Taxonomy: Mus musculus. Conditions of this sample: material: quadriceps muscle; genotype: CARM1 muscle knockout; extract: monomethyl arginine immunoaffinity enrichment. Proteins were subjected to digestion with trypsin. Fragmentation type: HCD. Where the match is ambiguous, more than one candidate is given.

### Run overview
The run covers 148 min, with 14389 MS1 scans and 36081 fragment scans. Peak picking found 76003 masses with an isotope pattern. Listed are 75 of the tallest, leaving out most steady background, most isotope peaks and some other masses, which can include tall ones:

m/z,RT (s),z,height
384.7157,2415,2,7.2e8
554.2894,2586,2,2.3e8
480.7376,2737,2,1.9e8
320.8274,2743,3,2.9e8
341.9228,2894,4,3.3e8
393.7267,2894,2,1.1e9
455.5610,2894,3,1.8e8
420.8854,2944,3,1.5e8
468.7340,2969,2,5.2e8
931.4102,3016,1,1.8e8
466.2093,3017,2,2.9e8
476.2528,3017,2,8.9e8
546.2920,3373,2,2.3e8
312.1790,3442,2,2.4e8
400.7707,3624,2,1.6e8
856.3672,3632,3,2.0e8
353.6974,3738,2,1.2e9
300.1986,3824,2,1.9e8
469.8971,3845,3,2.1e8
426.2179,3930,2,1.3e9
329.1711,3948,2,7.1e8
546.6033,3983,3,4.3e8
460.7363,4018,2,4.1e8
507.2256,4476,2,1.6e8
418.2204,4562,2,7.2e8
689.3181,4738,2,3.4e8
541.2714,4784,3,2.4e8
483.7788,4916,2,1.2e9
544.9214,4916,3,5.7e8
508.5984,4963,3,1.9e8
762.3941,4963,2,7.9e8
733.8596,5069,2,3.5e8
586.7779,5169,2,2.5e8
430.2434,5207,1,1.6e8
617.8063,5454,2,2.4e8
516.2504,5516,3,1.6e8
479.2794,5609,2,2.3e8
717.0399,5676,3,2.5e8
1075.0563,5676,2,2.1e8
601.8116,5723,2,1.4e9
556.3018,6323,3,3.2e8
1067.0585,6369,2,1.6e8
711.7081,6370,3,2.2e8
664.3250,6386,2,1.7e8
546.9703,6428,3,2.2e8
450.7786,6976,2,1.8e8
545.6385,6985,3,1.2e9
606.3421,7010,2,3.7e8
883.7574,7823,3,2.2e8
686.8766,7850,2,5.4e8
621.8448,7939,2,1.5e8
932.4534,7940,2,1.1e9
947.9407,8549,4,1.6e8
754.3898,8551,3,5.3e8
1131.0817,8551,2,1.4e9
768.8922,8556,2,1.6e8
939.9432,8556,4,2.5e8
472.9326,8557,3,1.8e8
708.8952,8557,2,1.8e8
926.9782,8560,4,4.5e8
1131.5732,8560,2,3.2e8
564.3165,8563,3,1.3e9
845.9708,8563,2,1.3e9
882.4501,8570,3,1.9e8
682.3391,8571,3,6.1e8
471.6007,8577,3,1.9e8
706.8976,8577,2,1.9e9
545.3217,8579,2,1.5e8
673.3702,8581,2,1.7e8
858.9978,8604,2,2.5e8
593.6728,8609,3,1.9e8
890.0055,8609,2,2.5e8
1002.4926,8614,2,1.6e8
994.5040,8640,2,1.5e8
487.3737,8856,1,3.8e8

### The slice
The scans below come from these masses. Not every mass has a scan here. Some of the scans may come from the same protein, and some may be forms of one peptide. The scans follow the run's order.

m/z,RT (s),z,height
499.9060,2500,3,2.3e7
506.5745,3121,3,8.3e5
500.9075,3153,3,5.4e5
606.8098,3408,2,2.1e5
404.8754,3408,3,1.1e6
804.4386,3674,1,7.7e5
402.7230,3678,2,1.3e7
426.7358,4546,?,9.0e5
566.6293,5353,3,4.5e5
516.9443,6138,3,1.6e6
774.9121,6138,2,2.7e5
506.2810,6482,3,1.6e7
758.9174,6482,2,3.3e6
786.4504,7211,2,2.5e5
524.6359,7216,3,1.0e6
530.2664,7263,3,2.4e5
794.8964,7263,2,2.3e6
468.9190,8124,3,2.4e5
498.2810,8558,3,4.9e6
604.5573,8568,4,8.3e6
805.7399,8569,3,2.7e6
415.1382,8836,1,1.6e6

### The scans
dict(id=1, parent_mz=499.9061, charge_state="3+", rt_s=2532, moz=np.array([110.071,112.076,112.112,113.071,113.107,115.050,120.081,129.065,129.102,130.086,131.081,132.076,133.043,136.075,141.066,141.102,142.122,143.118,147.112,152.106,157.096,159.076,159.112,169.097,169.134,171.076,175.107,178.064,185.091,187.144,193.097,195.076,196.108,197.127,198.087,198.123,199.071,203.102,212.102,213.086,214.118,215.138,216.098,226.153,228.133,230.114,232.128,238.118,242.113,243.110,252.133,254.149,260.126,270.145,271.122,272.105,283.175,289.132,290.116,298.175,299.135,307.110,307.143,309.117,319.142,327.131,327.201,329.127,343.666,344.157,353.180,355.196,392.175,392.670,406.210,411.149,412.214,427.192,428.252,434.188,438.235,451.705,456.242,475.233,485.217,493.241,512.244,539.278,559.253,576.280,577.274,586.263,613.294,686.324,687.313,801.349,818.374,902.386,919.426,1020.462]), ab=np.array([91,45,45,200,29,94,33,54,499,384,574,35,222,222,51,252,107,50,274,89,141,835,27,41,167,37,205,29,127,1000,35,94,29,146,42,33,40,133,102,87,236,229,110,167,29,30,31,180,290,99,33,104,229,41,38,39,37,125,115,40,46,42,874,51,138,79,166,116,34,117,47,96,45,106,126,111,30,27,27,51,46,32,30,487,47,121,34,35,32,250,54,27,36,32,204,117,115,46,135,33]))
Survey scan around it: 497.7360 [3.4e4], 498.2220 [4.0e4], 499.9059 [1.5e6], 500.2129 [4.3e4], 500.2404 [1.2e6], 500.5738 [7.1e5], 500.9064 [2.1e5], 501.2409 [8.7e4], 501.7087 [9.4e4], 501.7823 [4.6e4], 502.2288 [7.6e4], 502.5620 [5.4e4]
Labelled peaks: 129.10 [y1-H2O+] | 130.09 [y1-NH3+] | 131.08 [a2+] | 133.04 [C(cam) immonium] | 141.07 [b2-H2O+] | 147.11 [y1+] | 159.08 [b2+] | 232.13 [a3+] | 238.12 [y4-H2O++] | 242.11 [b3-H2O+] | 260.13 [b3+] | 289.13 [y2-H2O+] | 290.12 [y2-NH3+] | 307.14 [y2+] | 344.16 [internal TNQ] | 355.20 [b4-H2O+] | 406.21 [y3+] | 456.24 [b5-H2O+] | 475.23 [y4-H2O+] | 493.24 [y4+]
Candidate sequences:
* TGTLTTNQM(+57.02)SVC(+57.02)K (45%)
* (+57.02)-TGTLTTNQMSVC(+57.02)K (15%)

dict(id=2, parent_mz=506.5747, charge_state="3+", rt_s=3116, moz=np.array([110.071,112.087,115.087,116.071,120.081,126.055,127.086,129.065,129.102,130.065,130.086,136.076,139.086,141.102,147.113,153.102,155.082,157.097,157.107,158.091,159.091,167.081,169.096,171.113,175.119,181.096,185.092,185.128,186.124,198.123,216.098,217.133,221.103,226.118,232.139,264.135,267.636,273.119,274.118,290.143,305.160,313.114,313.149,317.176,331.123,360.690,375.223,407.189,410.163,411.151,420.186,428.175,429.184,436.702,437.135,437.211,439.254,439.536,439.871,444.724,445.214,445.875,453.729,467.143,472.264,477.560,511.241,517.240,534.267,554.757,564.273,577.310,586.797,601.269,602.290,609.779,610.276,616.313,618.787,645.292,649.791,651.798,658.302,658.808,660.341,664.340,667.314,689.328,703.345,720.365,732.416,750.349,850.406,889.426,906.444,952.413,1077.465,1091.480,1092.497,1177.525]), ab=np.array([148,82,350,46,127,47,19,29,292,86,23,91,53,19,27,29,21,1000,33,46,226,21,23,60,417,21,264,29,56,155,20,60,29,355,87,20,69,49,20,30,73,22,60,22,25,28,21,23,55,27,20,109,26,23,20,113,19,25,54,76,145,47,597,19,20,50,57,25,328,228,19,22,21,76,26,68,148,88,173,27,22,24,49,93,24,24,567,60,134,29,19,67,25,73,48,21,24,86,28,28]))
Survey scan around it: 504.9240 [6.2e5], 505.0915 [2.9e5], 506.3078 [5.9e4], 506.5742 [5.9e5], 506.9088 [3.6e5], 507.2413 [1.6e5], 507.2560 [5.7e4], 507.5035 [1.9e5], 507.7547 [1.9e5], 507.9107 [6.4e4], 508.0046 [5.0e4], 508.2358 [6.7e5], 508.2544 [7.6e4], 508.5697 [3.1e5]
Labelled peaks: 112.09 [R-NH3 immonium] | 157.10 [a2+] | 157.11 [y1-H2O+] | 158.09 [y1-NH3+] | 159.09 [W immonium] | 167.08 [b2-H2O+] | 175.12 [y1+] | 185.09 [b2+] | 198.12 [internal PQ-CO] | 216.10 [internal QS] | 226.12 [internal PQ] | 232.14 [y2+] | 264.14 [b3-H2O+] | 274.12 [internal WS] | 313.11 [internal QSD-H2O] | 313.15 [internal PQS] | 317.18 [y6++] | 331.12 [internal QSD] | 360.69 [y7++] | 428.18 [internal PQSD] | 444.72 [y8-H2O++] | 445.21 [y8-NH3++] | 453.73 [y8++] | 472.26 [y4-NH3+] | 477.56 [y13+++] | 511.24 [y9++] | 554.76 [y10++] | 609.78 [y11-H2O++] | 610.28 [y11-NH3++] | 616.31 [y6-NH3+] | 618.79 [y11++] | 658.30 [y12-H2O++] | 658.81 [y12-NH3++] | 667.31 [y12++] | 703.35 [y7-NH3+] | 720.37 [y7+] | 889.43 [y8-NH3+] | 906.44 [y8+] | 1091.48 [y10-NH3+]
Candidate sequences:
* SPPQSDWSGSSR(+14.02)GR (85%)

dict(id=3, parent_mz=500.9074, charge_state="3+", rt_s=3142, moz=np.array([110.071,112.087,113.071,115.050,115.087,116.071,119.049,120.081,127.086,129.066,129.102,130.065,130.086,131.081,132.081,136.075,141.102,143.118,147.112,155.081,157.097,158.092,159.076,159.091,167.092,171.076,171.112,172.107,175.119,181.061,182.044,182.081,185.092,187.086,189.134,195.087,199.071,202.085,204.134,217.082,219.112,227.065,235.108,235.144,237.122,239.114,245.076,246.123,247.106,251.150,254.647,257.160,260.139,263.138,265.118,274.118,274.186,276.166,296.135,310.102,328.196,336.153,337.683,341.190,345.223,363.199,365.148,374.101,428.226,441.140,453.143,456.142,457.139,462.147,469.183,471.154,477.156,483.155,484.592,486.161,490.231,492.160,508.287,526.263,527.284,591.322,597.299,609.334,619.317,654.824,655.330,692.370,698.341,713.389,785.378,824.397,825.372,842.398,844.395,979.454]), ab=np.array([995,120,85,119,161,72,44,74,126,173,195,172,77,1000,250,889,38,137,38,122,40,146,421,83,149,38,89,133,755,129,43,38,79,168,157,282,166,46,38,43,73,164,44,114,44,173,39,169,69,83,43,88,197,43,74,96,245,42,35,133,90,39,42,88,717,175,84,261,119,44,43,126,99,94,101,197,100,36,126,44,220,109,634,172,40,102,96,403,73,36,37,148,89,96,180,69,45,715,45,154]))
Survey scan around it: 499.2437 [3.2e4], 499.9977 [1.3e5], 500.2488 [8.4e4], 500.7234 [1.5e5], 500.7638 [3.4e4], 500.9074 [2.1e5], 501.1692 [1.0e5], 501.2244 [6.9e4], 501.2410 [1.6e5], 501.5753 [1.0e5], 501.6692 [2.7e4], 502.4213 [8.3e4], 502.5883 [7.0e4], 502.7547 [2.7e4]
Labelled peaks: 110.07 [H immonium] | 131.08 [a2+] | 136.08 [Y immonium] | 159.08 [b2+] | 172.11 [y1-NH3+] | 189.13 [y1+] | 276.17 [y2+] | 296.14 [internal THG] | 336.15 [internal TAY] | 363.20 [y3+] | 490.23 [y9++] | 526.26 [y4+] | 597.30 [y5+] | 698.34 [y6+] | 785.38 [y7+] | 824.40 [y8-H2O+] | 825.37 [y8-NH3+] | 842.40 [y8+] | 979.45 [y9+]
Candidate sequences:
* SAVYTHGSTAYSSR(+14.02) (90%)

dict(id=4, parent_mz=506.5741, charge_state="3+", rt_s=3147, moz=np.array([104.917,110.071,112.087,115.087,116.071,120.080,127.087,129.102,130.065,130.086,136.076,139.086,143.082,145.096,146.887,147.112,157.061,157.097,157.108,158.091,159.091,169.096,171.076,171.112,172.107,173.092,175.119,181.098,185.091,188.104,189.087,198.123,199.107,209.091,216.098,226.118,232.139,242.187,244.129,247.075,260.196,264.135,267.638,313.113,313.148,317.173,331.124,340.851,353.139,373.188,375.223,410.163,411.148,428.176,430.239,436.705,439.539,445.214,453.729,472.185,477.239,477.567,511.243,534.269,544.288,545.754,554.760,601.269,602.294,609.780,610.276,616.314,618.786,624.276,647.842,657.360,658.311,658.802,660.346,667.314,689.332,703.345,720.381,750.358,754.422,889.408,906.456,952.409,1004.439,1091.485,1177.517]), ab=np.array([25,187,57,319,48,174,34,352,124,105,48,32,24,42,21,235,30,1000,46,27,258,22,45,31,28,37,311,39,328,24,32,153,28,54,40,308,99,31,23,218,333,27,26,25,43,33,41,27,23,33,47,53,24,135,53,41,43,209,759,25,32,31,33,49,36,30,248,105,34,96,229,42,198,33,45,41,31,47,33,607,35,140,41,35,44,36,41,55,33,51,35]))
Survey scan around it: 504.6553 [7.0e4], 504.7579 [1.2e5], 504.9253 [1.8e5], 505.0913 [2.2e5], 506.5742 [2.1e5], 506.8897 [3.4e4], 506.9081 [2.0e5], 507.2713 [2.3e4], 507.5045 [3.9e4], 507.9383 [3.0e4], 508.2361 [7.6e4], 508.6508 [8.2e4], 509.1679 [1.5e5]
Same precursor as scan 2. Recurring here: that scan's y6++, y7+, y8+, y8++, y9++, y10++, y11++ and y12++.
Labelled peaks: 112.09 [R-NH3 immonium] | 157.10 [a2+] | 157.11 [y1-H2O+] | 158.09 [y1-NH3+] | 159.09 [W immonium] | 175.12 [y1+] | 185.09 [b2+] | 188.10 [internal QS-CO] | 198.12 [internal PQ-CO] | 216.10 [internal QS] | 226.12 [internal PQ] | 232.14 [y2+] | 264.14 [b3-H2O+] | 313.11 [internal QSD-H2O] | 313.15 [internal PQS] | 317.17 [y6++] | 331.12 [internal QSD] | 428.18 [internal PQSD] | 445.21 [y8-NH3++] | 453.73 [y8++] | 511.24 [y9++] | 545.75 [y10-H2O++] | 554.76 [y10++] | 609.78 [y11-H2O++] | 610.28 [y11-NH3++] | 616.31 [y6-NH3+] | 618.79 [y11++] | 658.31 [y12-H2O++] | 658.80 [y12-NH3++] | 667.31 [y12++] | 703.35 [y7-NH3+] | 720.38 [y7+] | 906.46 [y8+] | 1004.44 [y9-NH3+] | 1091.49 [y10-NH3+]
Candidate sequences:
* SPPQSDWSGSSR(+14.02)GR (85%)

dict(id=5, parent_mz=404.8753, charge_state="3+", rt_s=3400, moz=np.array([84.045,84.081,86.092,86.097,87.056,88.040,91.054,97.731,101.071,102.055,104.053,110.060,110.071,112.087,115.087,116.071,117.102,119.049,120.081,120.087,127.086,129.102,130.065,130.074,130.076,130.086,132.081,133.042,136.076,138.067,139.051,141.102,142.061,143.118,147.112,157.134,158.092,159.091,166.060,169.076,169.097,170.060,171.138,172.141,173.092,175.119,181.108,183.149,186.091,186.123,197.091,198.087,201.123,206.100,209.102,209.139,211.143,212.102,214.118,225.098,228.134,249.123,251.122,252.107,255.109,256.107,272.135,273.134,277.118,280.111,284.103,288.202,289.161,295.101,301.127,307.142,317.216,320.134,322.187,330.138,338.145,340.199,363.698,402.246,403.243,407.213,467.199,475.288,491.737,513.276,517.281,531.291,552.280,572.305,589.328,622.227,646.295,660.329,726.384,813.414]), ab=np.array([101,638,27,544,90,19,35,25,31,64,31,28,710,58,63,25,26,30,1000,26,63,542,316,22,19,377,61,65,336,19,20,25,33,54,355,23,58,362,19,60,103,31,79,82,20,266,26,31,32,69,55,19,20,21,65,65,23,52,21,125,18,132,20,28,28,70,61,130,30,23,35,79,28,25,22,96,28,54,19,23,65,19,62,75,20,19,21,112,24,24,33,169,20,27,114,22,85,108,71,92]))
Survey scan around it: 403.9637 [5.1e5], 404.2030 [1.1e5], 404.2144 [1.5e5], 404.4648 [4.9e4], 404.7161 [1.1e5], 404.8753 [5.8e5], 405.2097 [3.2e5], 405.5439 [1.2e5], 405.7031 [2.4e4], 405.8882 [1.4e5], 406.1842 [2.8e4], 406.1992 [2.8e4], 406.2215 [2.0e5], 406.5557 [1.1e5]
Labelled peaks: 84.08 [K-NH3 immonium] | 86.10 [L/I immonium] | 87.06 [N immonium] | 110.07 [H immonium] | 129.10 [y1-H2O+] | 130.09 [y1-NH3+] | 147.11 [y1+] | 159.09 [W immonium] | 186.12 [a2+] | 197.09 [b2-NH3+] | 201.12 [y4-NH3++] | 214.12 [b2+] | 317.22 [y3+] | 330.14 [internal NGTG] | 363.70 [y7++] | 407.21 [y8++] | 475.29 [y5+] | 491.74 [y9-NH3++] | 572.31 [y6-NH3+] | 589.33 [y6+] | 726.38 [y7+] | 813.41 [y8+]
Candidate sequences:
* VNWSHNGTGIK (99%)

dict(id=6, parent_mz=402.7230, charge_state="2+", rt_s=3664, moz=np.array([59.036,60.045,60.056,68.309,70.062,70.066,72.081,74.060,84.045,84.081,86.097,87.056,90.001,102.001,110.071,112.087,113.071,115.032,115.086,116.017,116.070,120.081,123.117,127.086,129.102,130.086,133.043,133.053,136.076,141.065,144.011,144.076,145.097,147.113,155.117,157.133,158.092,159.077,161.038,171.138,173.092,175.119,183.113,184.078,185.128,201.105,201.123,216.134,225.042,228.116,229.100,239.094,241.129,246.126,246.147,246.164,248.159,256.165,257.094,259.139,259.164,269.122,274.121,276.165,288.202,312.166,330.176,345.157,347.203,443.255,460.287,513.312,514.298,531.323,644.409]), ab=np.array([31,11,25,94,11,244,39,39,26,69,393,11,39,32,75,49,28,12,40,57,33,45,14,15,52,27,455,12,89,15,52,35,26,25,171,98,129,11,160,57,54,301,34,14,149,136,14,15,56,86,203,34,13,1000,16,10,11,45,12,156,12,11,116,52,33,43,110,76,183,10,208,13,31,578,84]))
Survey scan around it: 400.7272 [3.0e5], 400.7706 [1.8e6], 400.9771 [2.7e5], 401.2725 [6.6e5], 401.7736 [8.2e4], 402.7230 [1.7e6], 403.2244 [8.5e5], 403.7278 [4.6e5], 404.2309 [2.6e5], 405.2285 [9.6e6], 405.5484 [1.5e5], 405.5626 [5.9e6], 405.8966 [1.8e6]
Labelled peaks: 74.06 [T immonium] | 86.10 [L/I immonium] | 112.09 [R-NH3 immonium] | 133.04 [a1+] | 145.10 [internal AT-CO] | 157.13 [internal LA-CO] | 158.09 [y1-NH3+] | 173.09 [internal AT] | 175.12 [y1+] | 185.13 [internal LA] | 246.13 [a2+] | 256.17 [internal ALA] | 259.14 [y2-NH3+] | 274.12 [b2+] | 276.17 [y2+] | 330.18 [y3-NH3+] | 345.16 [b3+] | 347.20 [y3+] | 460.29 [y4+] | 513.31 [y5-H2O+] | 514.30 [y5-NH3+] | 531.32 [y5+] | 644.41 [y6+]
Candidate sequences:
* C(+57.02)LALATR (99%)

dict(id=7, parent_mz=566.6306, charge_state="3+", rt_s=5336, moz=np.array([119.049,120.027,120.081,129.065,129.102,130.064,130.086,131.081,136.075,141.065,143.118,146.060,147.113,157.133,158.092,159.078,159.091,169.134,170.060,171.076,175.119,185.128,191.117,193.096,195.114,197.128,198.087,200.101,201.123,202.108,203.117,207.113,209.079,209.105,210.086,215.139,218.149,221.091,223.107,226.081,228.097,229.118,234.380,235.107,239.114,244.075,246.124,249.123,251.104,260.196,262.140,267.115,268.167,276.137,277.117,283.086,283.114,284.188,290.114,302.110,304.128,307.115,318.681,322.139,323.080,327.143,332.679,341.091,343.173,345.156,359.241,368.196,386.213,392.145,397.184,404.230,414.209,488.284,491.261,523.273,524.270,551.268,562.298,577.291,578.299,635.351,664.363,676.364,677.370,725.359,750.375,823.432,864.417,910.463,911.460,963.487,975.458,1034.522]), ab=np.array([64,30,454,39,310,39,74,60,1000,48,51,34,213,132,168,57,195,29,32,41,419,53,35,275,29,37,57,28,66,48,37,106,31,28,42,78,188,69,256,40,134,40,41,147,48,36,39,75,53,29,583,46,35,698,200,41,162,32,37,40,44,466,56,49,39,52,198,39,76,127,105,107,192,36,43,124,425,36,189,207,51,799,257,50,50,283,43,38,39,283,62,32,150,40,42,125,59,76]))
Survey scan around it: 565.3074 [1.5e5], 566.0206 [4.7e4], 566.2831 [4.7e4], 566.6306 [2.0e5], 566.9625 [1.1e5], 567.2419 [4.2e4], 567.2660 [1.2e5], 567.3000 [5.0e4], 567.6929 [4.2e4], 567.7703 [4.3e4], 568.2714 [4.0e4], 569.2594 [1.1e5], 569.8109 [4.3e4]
Labelled peaks: no ion series assigned
Candidate sequences: no peptide assigned

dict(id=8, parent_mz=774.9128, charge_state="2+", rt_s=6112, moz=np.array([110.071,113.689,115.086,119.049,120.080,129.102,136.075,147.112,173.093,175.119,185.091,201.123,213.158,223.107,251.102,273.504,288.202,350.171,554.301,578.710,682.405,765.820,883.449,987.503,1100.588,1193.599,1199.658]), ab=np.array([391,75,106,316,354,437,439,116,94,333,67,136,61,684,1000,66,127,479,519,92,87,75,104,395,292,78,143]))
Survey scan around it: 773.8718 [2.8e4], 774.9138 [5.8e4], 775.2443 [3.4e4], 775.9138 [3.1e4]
Labelled peaks: 136.08 [Y immonium] | 175.12 [y1+] | 201.12 [internal LS] | 223.11 [a2+] | 251.10 [b2+] | 350.17 [b3+] | 554.30 [y5+] | 682.41 [y6+] | 883.45 [y7-NH3+] | 987.50 [y8+] | 1100.59 [y9+] | 1199.66 [y10+]
Candidate sequences:
* SYVVLSW(+31.99)KPPGQR (90%)

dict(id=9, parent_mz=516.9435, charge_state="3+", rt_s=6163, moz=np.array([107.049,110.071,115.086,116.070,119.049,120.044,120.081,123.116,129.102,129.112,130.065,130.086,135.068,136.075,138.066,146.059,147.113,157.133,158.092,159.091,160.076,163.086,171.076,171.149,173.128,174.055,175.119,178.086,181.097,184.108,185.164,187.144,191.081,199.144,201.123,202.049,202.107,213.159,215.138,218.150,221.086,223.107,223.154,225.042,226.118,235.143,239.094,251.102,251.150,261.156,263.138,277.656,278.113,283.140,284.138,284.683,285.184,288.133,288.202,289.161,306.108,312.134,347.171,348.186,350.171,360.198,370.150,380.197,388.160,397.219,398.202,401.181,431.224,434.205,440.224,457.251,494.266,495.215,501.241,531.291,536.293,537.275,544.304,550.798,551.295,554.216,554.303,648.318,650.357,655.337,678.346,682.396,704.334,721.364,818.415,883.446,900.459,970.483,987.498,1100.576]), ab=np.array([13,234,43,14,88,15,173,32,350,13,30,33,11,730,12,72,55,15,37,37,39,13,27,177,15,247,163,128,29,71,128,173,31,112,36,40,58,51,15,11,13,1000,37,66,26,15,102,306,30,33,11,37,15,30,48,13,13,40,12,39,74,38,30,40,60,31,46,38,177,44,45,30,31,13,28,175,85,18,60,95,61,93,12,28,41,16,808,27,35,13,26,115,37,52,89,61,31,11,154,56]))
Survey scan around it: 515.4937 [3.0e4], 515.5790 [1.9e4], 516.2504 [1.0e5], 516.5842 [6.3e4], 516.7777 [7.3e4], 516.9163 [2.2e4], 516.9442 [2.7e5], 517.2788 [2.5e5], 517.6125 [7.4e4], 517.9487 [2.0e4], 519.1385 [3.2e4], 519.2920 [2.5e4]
Same neutral mass as scan 8, at another charge. Shared peaks include scan 8's b2+, b3+, y1+, y5+, y6+, y8+ and y9+.
Labelled peaks: 129.11 [R immonium] | 136.08 [Y immonium] | 158.09 [y1-NH3+] | 159.09 [W immonium] | 171.15 [internal VV-CO] | 173.13 [internal LS-CO] | 175.12 [y1+] | 185.16 [internal VL-CO] | 199.14 [internal VV] | 201.12 [internal LS] | 213.16 [internal VL] | 223.11 [a2+] | 235.14 [internal YV-CO] | 251.10 [b2+] | 263.14 [internal YV] | 277.66 [y5++] | 278.11 [internal SW(+31.99)-CO] | 283.14 [internal PGQ] | 306.11 [internal SW(+31.99)] | 347.17 [internal W(+31.99)K] | 350.17 [b3+] | 360.20 [y3+] | 431.22 [b4-H2O+] | 434.21 [internal SW(+31.99)K] | 440.22 [y4-NH3+] | 457.25 [y4+] | 537.28 [y5-NH3+] | 550.80 [y9++] | 554.30 [y5+] | 682.40 [y6+] | 883.45 [y7-NH3+] | 900.46 [y7+] | 987.50 [y8+] | 1100.58 [y9+]
Candidate sequences:
* SYVVLSW(+31.99)KPPGQR (90%)

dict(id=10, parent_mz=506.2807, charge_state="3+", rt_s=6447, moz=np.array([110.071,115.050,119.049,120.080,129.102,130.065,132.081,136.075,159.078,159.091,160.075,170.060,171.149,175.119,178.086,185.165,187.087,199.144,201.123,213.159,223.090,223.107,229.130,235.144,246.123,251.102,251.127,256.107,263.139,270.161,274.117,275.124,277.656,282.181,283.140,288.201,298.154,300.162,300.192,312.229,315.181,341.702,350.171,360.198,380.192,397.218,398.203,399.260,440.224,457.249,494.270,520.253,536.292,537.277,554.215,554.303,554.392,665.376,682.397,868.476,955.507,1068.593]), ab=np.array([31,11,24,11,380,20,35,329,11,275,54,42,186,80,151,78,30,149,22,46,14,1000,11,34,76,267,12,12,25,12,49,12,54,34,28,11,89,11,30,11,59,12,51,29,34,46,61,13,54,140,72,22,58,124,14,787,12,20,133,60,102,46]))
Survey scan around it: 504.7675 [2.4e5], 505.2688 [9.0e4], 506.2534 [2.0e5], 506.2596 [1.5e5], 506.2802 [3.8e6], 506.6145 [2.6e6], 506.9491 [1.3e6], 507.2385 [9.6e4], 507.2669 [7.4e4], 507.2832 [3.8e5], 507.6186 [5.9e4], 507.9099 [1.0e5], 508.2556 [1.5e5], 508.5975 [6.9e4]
Against scan 9, this peptide measures about 31.99 Da lighter. Shared peaks include that scan's b2+, b3+, y1+, y3+, y4+, y5+, y5++ and y6+. Moved by the same mass: that scan's y7+ to 868.48, y8+ to 955.51, y9+ to 1068.59.
Labelled peaks: 136.08 [Y immonium] | 159.09 [W immonium] | 171.15 [internal VV-CO] | 175.12 [y1+] | 185.17 [internal VL-CO] | 199.14 [internal VV] | 201.12 [internal LS] | 213.16 [internal VL] | 223.11 [a2+] | 229.13 [y4++] | 235.14 [internal YV-CO] | 246.12 [internal SW-CO] | 251.10 [b2+] | 256.11 [internal SW-H2O] | 263.14 [internal YV] | 274.12 [internal SW] | 277.66 [y5++] | 282.18 [internal VLS-H2O] | 283.14 [internal PGQ] | 300.19 [internal VLS] | 312.23 [internal VVL] | 315.18 [internal WK] | 341.70 [y6++] | 350.17 [b3+] | 360.20 [y3+] | 380.19 [internal PPGQ] | 399.26 [internal VVLS] | 440.22 [y4-NH3+] | 457.25 [y4+] | 537.28 [y5-NH3+] | 554.30 [y5+] | 665.38 [y6-NH3+] | 682.40 [y6+] | 868.48 [y7+] | 955.51 [y8+] | 1068.59 [y9+]
Candidate sequences:
* SYVVLSWKPPGQR (99%)

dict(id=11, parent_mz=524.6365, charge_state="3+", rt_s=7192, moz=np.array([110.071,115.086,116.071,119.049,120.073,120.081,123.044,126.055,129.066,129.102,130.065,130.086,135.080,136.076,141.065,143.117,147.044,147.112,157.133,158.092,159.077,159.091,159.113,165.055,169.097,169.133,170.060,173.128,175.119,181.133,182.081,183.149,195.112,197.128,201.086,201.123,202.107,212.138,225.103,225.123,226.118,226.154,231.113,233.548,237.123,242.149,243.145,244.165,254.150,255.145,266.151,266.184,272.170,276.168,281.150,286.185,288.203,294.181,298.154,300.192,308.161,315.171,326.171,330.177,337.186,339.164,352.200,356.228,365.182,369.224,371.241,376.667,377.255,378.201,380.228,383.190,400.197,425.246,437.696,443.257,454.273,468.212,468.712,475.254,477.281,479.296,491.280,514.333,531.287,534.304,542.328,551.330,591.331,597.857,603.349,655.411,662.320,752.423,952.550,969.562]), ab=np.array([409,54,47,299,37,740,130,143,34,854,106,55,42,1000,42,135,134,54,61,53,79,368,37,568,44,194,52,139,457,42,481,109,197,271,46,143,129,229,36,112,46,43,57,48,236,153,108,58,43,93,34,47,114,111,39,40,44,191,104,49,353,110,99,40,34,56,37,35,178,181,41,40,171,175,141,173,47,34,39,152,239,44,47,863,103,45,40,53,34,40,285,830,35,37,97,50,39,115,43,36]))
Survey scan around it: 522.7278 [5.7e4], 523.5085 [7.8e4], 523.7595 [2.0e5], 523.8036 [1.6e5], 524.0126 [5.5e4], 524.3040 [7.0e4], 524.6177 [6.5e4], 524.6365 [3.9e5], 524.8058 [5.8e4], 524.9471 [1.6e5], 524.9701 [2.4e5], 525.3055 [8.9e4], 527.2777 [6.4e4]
Labelled peaks: 136.08 [Y immonium] | 159.09 [W immonium] | 182.08 [y1+] | 226.12 [b2-NH3+] | 243.15 [b2+] | 281.15 [y2+] | 294.18 [internal PPV] | 300.19 [internal SLV] | 330.18 [b3+] | 378.20 [y3+] | 425.25 [b4-H2O+] | 443.26 [b4+] | 475.25 [y4+] | 514.33 [a5+] | 542.33 [b5+] | 597.86 [b10++] | 603.35 [y5+] | 655.41 [b6+] | 969.56 [b8+]
Candidate sequences:
* KNSLVLQWKPPVY (99%)

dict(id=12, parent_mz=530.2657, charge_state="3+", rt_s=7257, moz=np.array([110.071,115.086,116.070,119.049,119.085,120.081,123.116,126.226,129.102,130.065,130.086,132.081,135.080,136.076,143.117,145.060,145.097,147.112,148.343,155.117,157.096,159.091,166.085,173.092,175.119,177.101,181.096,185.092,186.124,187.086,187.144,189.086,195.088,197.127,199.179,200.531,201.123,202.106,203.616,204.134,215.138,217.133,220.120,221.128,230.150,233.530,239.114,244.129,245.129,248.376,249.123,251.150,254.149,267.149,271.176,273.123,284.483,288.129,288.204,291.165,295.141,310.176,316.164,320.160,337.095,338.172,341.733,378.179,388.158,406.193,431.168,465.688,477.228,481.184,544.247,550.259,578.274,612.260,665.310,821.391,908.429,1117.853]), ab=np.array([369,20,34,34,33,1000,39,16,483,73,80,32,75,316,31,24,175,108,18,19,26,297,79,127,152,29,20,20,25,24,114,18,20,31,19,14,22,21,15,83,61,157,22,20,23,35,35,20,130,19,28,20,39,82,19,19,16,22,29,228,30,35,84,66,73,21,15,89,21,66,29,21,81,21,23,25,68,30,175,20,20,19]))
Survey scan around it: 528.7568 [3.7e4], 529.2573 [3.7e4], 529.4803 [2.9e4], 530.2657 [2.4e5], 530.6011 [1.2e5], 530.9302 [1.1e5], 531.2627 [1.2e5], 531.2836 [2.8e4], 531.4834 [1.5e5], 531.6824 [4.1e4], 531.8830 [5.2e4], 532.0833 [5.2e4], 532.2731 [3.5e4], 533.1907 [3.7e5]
Labelled peaks: 120.08 [F immonium] | 129.10 [y1-H2O+] | 130.09 [y1-NH3+] | 145.10 [a2+] | 147.11 [y1+] | 173.09 [b2+] | 186.12 [y2-H2O+] | 195.09 [y4-NH3++] | 204.13 [y2+] | 244.13 [internal SGV] | 291.17 [y3+] | 320.16 [b3+] | 406.19 [y4+] | 477.23 [y5+] | 550.26 [b5-H2O+] | 578.27 [y6+] | 665.31 [y7+] | 821.39 [y9+] | 908.43 [y10+]
Candidate sequences:
* TAFFTISGVSTADSGK (99%)

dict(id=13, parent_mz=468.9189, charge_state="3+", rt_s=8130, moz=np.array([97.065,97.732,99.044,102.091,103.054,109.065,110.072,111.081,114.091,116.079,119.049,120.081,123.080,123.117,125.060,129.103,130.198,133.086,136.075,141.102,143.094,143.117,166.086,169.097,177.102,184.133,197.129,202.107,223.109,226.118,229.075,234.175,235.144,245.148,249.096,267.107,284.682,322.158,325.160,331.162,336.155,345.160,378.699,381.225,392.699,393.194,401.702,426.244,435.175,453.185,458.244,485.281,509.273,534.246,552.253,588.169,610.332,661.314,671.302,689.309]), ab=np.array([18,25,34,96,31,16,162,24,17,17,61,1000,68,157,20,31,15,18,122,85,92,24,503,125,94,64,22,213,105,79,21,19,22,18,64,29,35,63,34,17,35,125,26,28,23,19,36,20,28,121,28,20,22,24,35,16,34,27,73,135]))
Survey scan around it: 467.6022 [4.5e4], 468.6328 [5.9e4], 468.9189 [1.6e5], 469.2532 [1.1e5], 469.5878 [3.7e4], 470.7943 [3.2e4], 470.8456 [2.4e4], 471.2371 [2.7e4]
Labelled peaks: 110.07 [H immonium] | 120.08 [F immonium] | 141.10 [internal PA-CO] | 166.09 [y1+] | 169.10 [internal PA] | 197.13 [internal VP] | 223.11 [y2+] | 226.12 [internal PAG] | 249.10 [b2-H2O+] | 267.11 [b2+] | 336.16 [b5-H2O++] | 345.16 [b5++] | 392.70 [b6-H2O++] | 401.70 [b6++] | 435.18 [b3-H2O+] | 453.19 [b3+] | 458.24 [b7++] | 534.25 [b4-H2O+] | 552.25 [b4+] | 661.31 [a5+] | 671.30 [b5-H2O+] | 689.31 [b5+]
Candidate sequences:
* EHWVHILVPAGF (99%)

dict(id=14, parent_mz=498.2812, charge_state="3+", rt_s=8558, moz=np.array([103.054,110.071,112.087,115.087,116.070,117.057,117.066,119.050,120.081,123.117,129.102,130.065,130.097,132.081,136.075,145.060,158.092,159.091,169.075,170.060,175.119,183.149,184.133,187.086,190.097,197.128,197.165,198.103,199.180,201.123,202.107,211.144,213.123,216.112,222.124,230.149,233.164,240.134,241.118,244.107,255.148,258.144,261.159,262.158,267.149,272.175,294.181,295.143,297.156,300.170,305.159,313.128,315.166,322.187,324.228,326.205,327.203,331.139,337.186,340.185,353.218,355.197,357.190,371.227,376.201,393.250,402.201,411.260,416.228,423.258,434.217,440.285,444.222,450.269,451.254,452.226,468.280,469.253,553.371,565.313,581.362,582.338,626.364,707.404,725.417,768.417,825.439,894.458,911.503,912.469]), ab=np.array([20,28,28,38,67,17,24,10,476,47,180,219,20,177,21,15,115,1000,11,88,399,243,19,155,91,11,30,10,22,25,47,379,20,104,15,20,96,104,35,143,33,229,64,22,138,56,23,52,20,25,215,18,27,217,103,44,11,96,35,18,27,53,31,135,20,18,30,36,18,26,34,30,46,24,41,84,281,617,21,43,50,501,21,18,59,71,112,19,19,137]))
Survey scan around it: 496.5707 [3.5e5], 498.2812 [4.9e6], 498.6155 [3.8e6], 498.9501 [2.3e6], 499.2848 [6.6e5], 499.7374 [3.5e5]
Labelled peaks: 112.09 [R-NH3 immonium] | 117.07 [internal SG-CO] | 120.08 [F immonium] | 145.06 [internal SG] | 158.09 [y1-NH3+] | 159.09 [W immonium] | 175.12 [y1+] | 183.15 [internal PL-CO] | 201.12 [internal IS] | 211.14 [internal PL] | 216.11 [internal GW-CO] | 230.15 [a2+] | 233.16 [internal LF-CO] | 240.13 [b2-H2O+] | 241.12 [b2-NH3+] | 244.11 [internal GW] | 258.14 [b2+] | 261.16 [internal LF] | 267.15 [internal FF-CO] | 272.18 [internal WL-CO] | 295.14 [internal FF] | 300.17 [internal WL] | 305.16 [y2-NH3+] | 313.13 [internal SGW-H2O] | 322.19 [y2+] | 324.23 [internal PLI] | 327.20 [a3+] | 331.14 [internal SGW] | 337.19 [b3-H2O+] | 340.19 [internal EPL] | 355.20 [b3+] | 357.19 [internal GWL] | 371.23 [internal LISG] | 376.20 [y5-NH3++] | 411.26 [internal PLIS] | 440.29 [a4+] | 444.22 [internal ISGW] | 450.27 [b4-H2O+] | 451.25 [b4-NH3+] | 452.23 [y3-NH3+] | 468.28 [b4+] | 469.25 [y3+] | 553.37 [a5+] | 565.31 [y4-NH3+] | 581.36 [b5+] | 582.34 [y4+] | 707.40 [b7-H2O+] | 725.42 [b7+] | 768.42 [y5+] | 825.44 [y6+] | 911.50 [b8+] | 912.47 [y7+]
Candidate sequences:
* KEPLISGWLFFR (99%)

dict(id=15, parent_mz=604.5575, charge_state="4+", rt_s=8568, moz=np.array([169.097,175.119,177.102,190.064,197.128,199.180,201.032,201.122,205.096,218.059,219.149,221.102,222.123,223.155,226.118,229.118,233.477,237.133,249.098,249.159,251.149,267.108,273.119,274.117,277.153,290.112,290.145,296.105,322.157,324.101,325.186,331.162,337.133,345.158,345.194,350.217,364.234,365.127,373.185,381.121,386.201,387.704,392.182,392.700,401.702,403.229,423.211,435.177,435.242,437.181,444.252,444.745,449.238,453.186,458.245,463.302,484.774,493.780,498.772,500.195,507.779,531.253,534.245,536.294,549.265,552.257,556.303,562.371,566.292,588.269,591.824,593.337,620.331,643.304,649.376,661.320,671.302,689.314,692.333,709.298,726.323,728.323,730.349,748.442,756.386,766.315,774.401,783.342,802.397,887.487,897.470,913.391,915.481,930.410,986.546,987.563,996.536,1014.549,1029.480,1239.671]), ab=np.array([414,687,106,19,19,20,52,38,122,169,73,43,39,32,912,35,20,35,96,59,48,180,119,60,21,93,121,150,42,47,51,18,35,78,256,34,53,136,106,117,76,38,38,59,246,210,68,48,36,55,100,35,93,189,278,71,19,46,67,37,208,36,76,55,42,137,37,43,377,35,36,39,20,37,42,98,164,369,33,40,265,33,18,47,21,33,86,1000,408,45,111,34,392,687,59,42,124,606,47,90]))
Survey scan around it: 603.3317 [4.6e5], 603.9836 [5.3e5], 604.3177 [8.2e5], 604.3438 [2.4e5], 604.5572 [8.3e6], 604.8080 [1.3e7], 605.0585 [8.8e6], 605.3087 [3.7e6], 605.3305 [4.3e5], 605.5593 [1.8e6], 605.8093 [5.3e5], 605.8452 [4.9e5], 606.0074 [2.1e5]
Compared with scan 13, this peptide measures about 1010.47 Da heavier. The peaks in common include that scan's b2+, b3+, b4+, b5+, b5++, b6++ and b7++.
Labelled peaks: 169.10 [internal PA] | 175.12 [y1+] | 177.10 [internal GF-CO] | 190.06 [internal GC(+57.02)-CO] | 197.13 [internal VP] | 201.12 [internal LD-CO] | 205.10 [internal GF] | 218.06 [internal GC(+57.02)] | 223.16 [internal HI-CO] | 226.12 [internal PAG] | 229.12 [internal LD] | 237.13 [internal VH] | 249.10 [b2-H2O+] | 249.16 [internal YL-CO] | 251.15 [internal HI] | 267.11 [b2+] | 273.12 [y2-NH3+] | 277.15 [internal YL] | 290.15 [y2+] | 296.11 [internal C(+57.02)Y-CO] | 324.10 [internal C(+57.02)Y] | 325.19 [internal VPAG] | 345.16 [b5++] | 350.22 [internal VHI] | 364.23 [internal HIL] | 365.13 [internal FGC(+57.02)] | 373.19 [internal PAGF] | 381.12 [internal GC(+57.02)Y] | 386.20 [y3-NH3+] | 392.18 [internal YLD] | 392.70 [b6-H2O++] | 401.70 [b6++] | 403.23 [y3+] | 423.21 [internal HWV] | 435.18 [b3-H2O+] | 437.18 [internal C(+57.02)YL] | 449.24 [b7-H2O++] | 453.19 [b3+] | 458.25 [b7++] | 463.30 [internal VHIL] | 498.77 [b8-H2O++] | 507.78 [b8++] | 534.25 [b4-H2O+] | 536.29 [internal WVHI] | 549.27 [y4-NH3+] | 552.26 [b4+] | 556.30 [b9++] | 566.29 [y4+] | 591.82 [b10++] | 620.33 [b11++] | 661.32 [a5+] | 671.30 [b5-H2O+] | 689.31 [b5+] | 692.33 [y12-H2O++] | 709.30 [y5-NH3+] | 726.32 [y5+] | 766.32 [y6-NH3+] | 774.40 [a6+] | 783.34 [y6+] | 802.40 [b6+] | 887.49 [a7+] | 897.47 [b7-H2O+] | 913.39 [y7-NH3+] | 915.48 [b7+] | 930.41 [y7+] | 996.54 [b8-H2O+] | 1014.55 [b8+] | 1029.48 [y8+] | 1239.67 [b11+]
Candidate sequences:
* EHWVHILVPAGFVFGC(+57.02)YLDR (99%)

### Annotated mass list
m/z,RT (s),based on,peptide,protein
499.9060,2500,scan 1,TGTLTTNQM(+57.02)SVC(+57.02)K (only a guess),"Atp2a1, if the peptide is right"
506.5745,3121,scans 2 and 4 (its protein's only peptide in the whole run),SPPQSDWSGSSR(+14.02)GR,Styxl2 (rests on one peptide)
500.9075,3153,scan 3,SAVYTHGSTAYSSR(+14.02),Myom1
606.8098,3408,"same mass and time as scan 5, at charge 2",VNWSHNGTGIK,Myom1
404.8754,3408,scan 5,VNWSHNGTGIK,Myom1
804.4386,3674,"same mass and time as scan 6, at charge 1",C(+57.02)LALATR,Atp2a1 (or a close relative)
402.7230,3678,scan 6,C(+57.02)LALATR,Atp2a1 (or a close relative)
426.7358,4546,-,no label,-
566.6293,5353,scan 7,no label,-
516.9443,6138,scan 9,SYVVLSW(+31.99)KPPGQR,Myom1
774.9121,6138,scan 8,SYVVLSW(+31.99)KPPGQR,Myom1
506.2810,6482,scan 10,SYVVLSWKPPGQR,Myom1
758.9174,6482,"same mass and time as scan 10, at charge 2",SYVVLSWKPPGQR,Myom1
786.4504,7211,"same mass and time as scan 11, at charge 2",KNSLVLQWKPPVY,Myom1
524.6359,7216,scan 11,KNSLVLQWKPPVY,Myom1
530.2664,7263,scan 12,TAFFTISGVSTADSGK,Myom1
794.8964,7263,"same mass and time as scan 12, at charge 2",TAFFTISGVSTADSGK,Myom1
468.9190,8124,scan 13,EHWVHILVPAGF,Ndufb1
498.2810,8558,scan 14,KEPLISGWLFFR,Atp2a1 (or a close relative)
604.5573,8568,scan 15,EHWVHILVPAGFVFGC(+57.02)YLDR,Ndufb1
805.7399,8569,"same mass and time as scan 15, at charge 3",EHWVHILVPAGFVFGC(+57.02)YLDR,Ndufb1
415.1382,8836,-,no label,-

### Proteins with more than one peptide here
- Scans 3, 5, 8, 9, 10, 11 and 12: 5 peptides of Myomesin-1 (Myom1, Q62234). These scans cover residues 36-49, 632-644, 1034-1046, 1472-1482 and 1610-1625 of its 1667 residues.
- Scans 6 and 14: 2 peptides of Sarcoplasmic/endoplasmic reticulum calcium ATPase 1 (Atp2a1, Q8R429). These scans cover residues 561-567 and 825-836 of its 994 residues. Each could also come from a close relative. Scan 1 may belong here too.
- Scans 13 and 15: 2 peptides of NADH dehydrogenase [ubiquinone] 1 beta subcomplex subunit 1 (Ndufb1, P0DN34). These scans cover residues 9-28 of its 57 residues.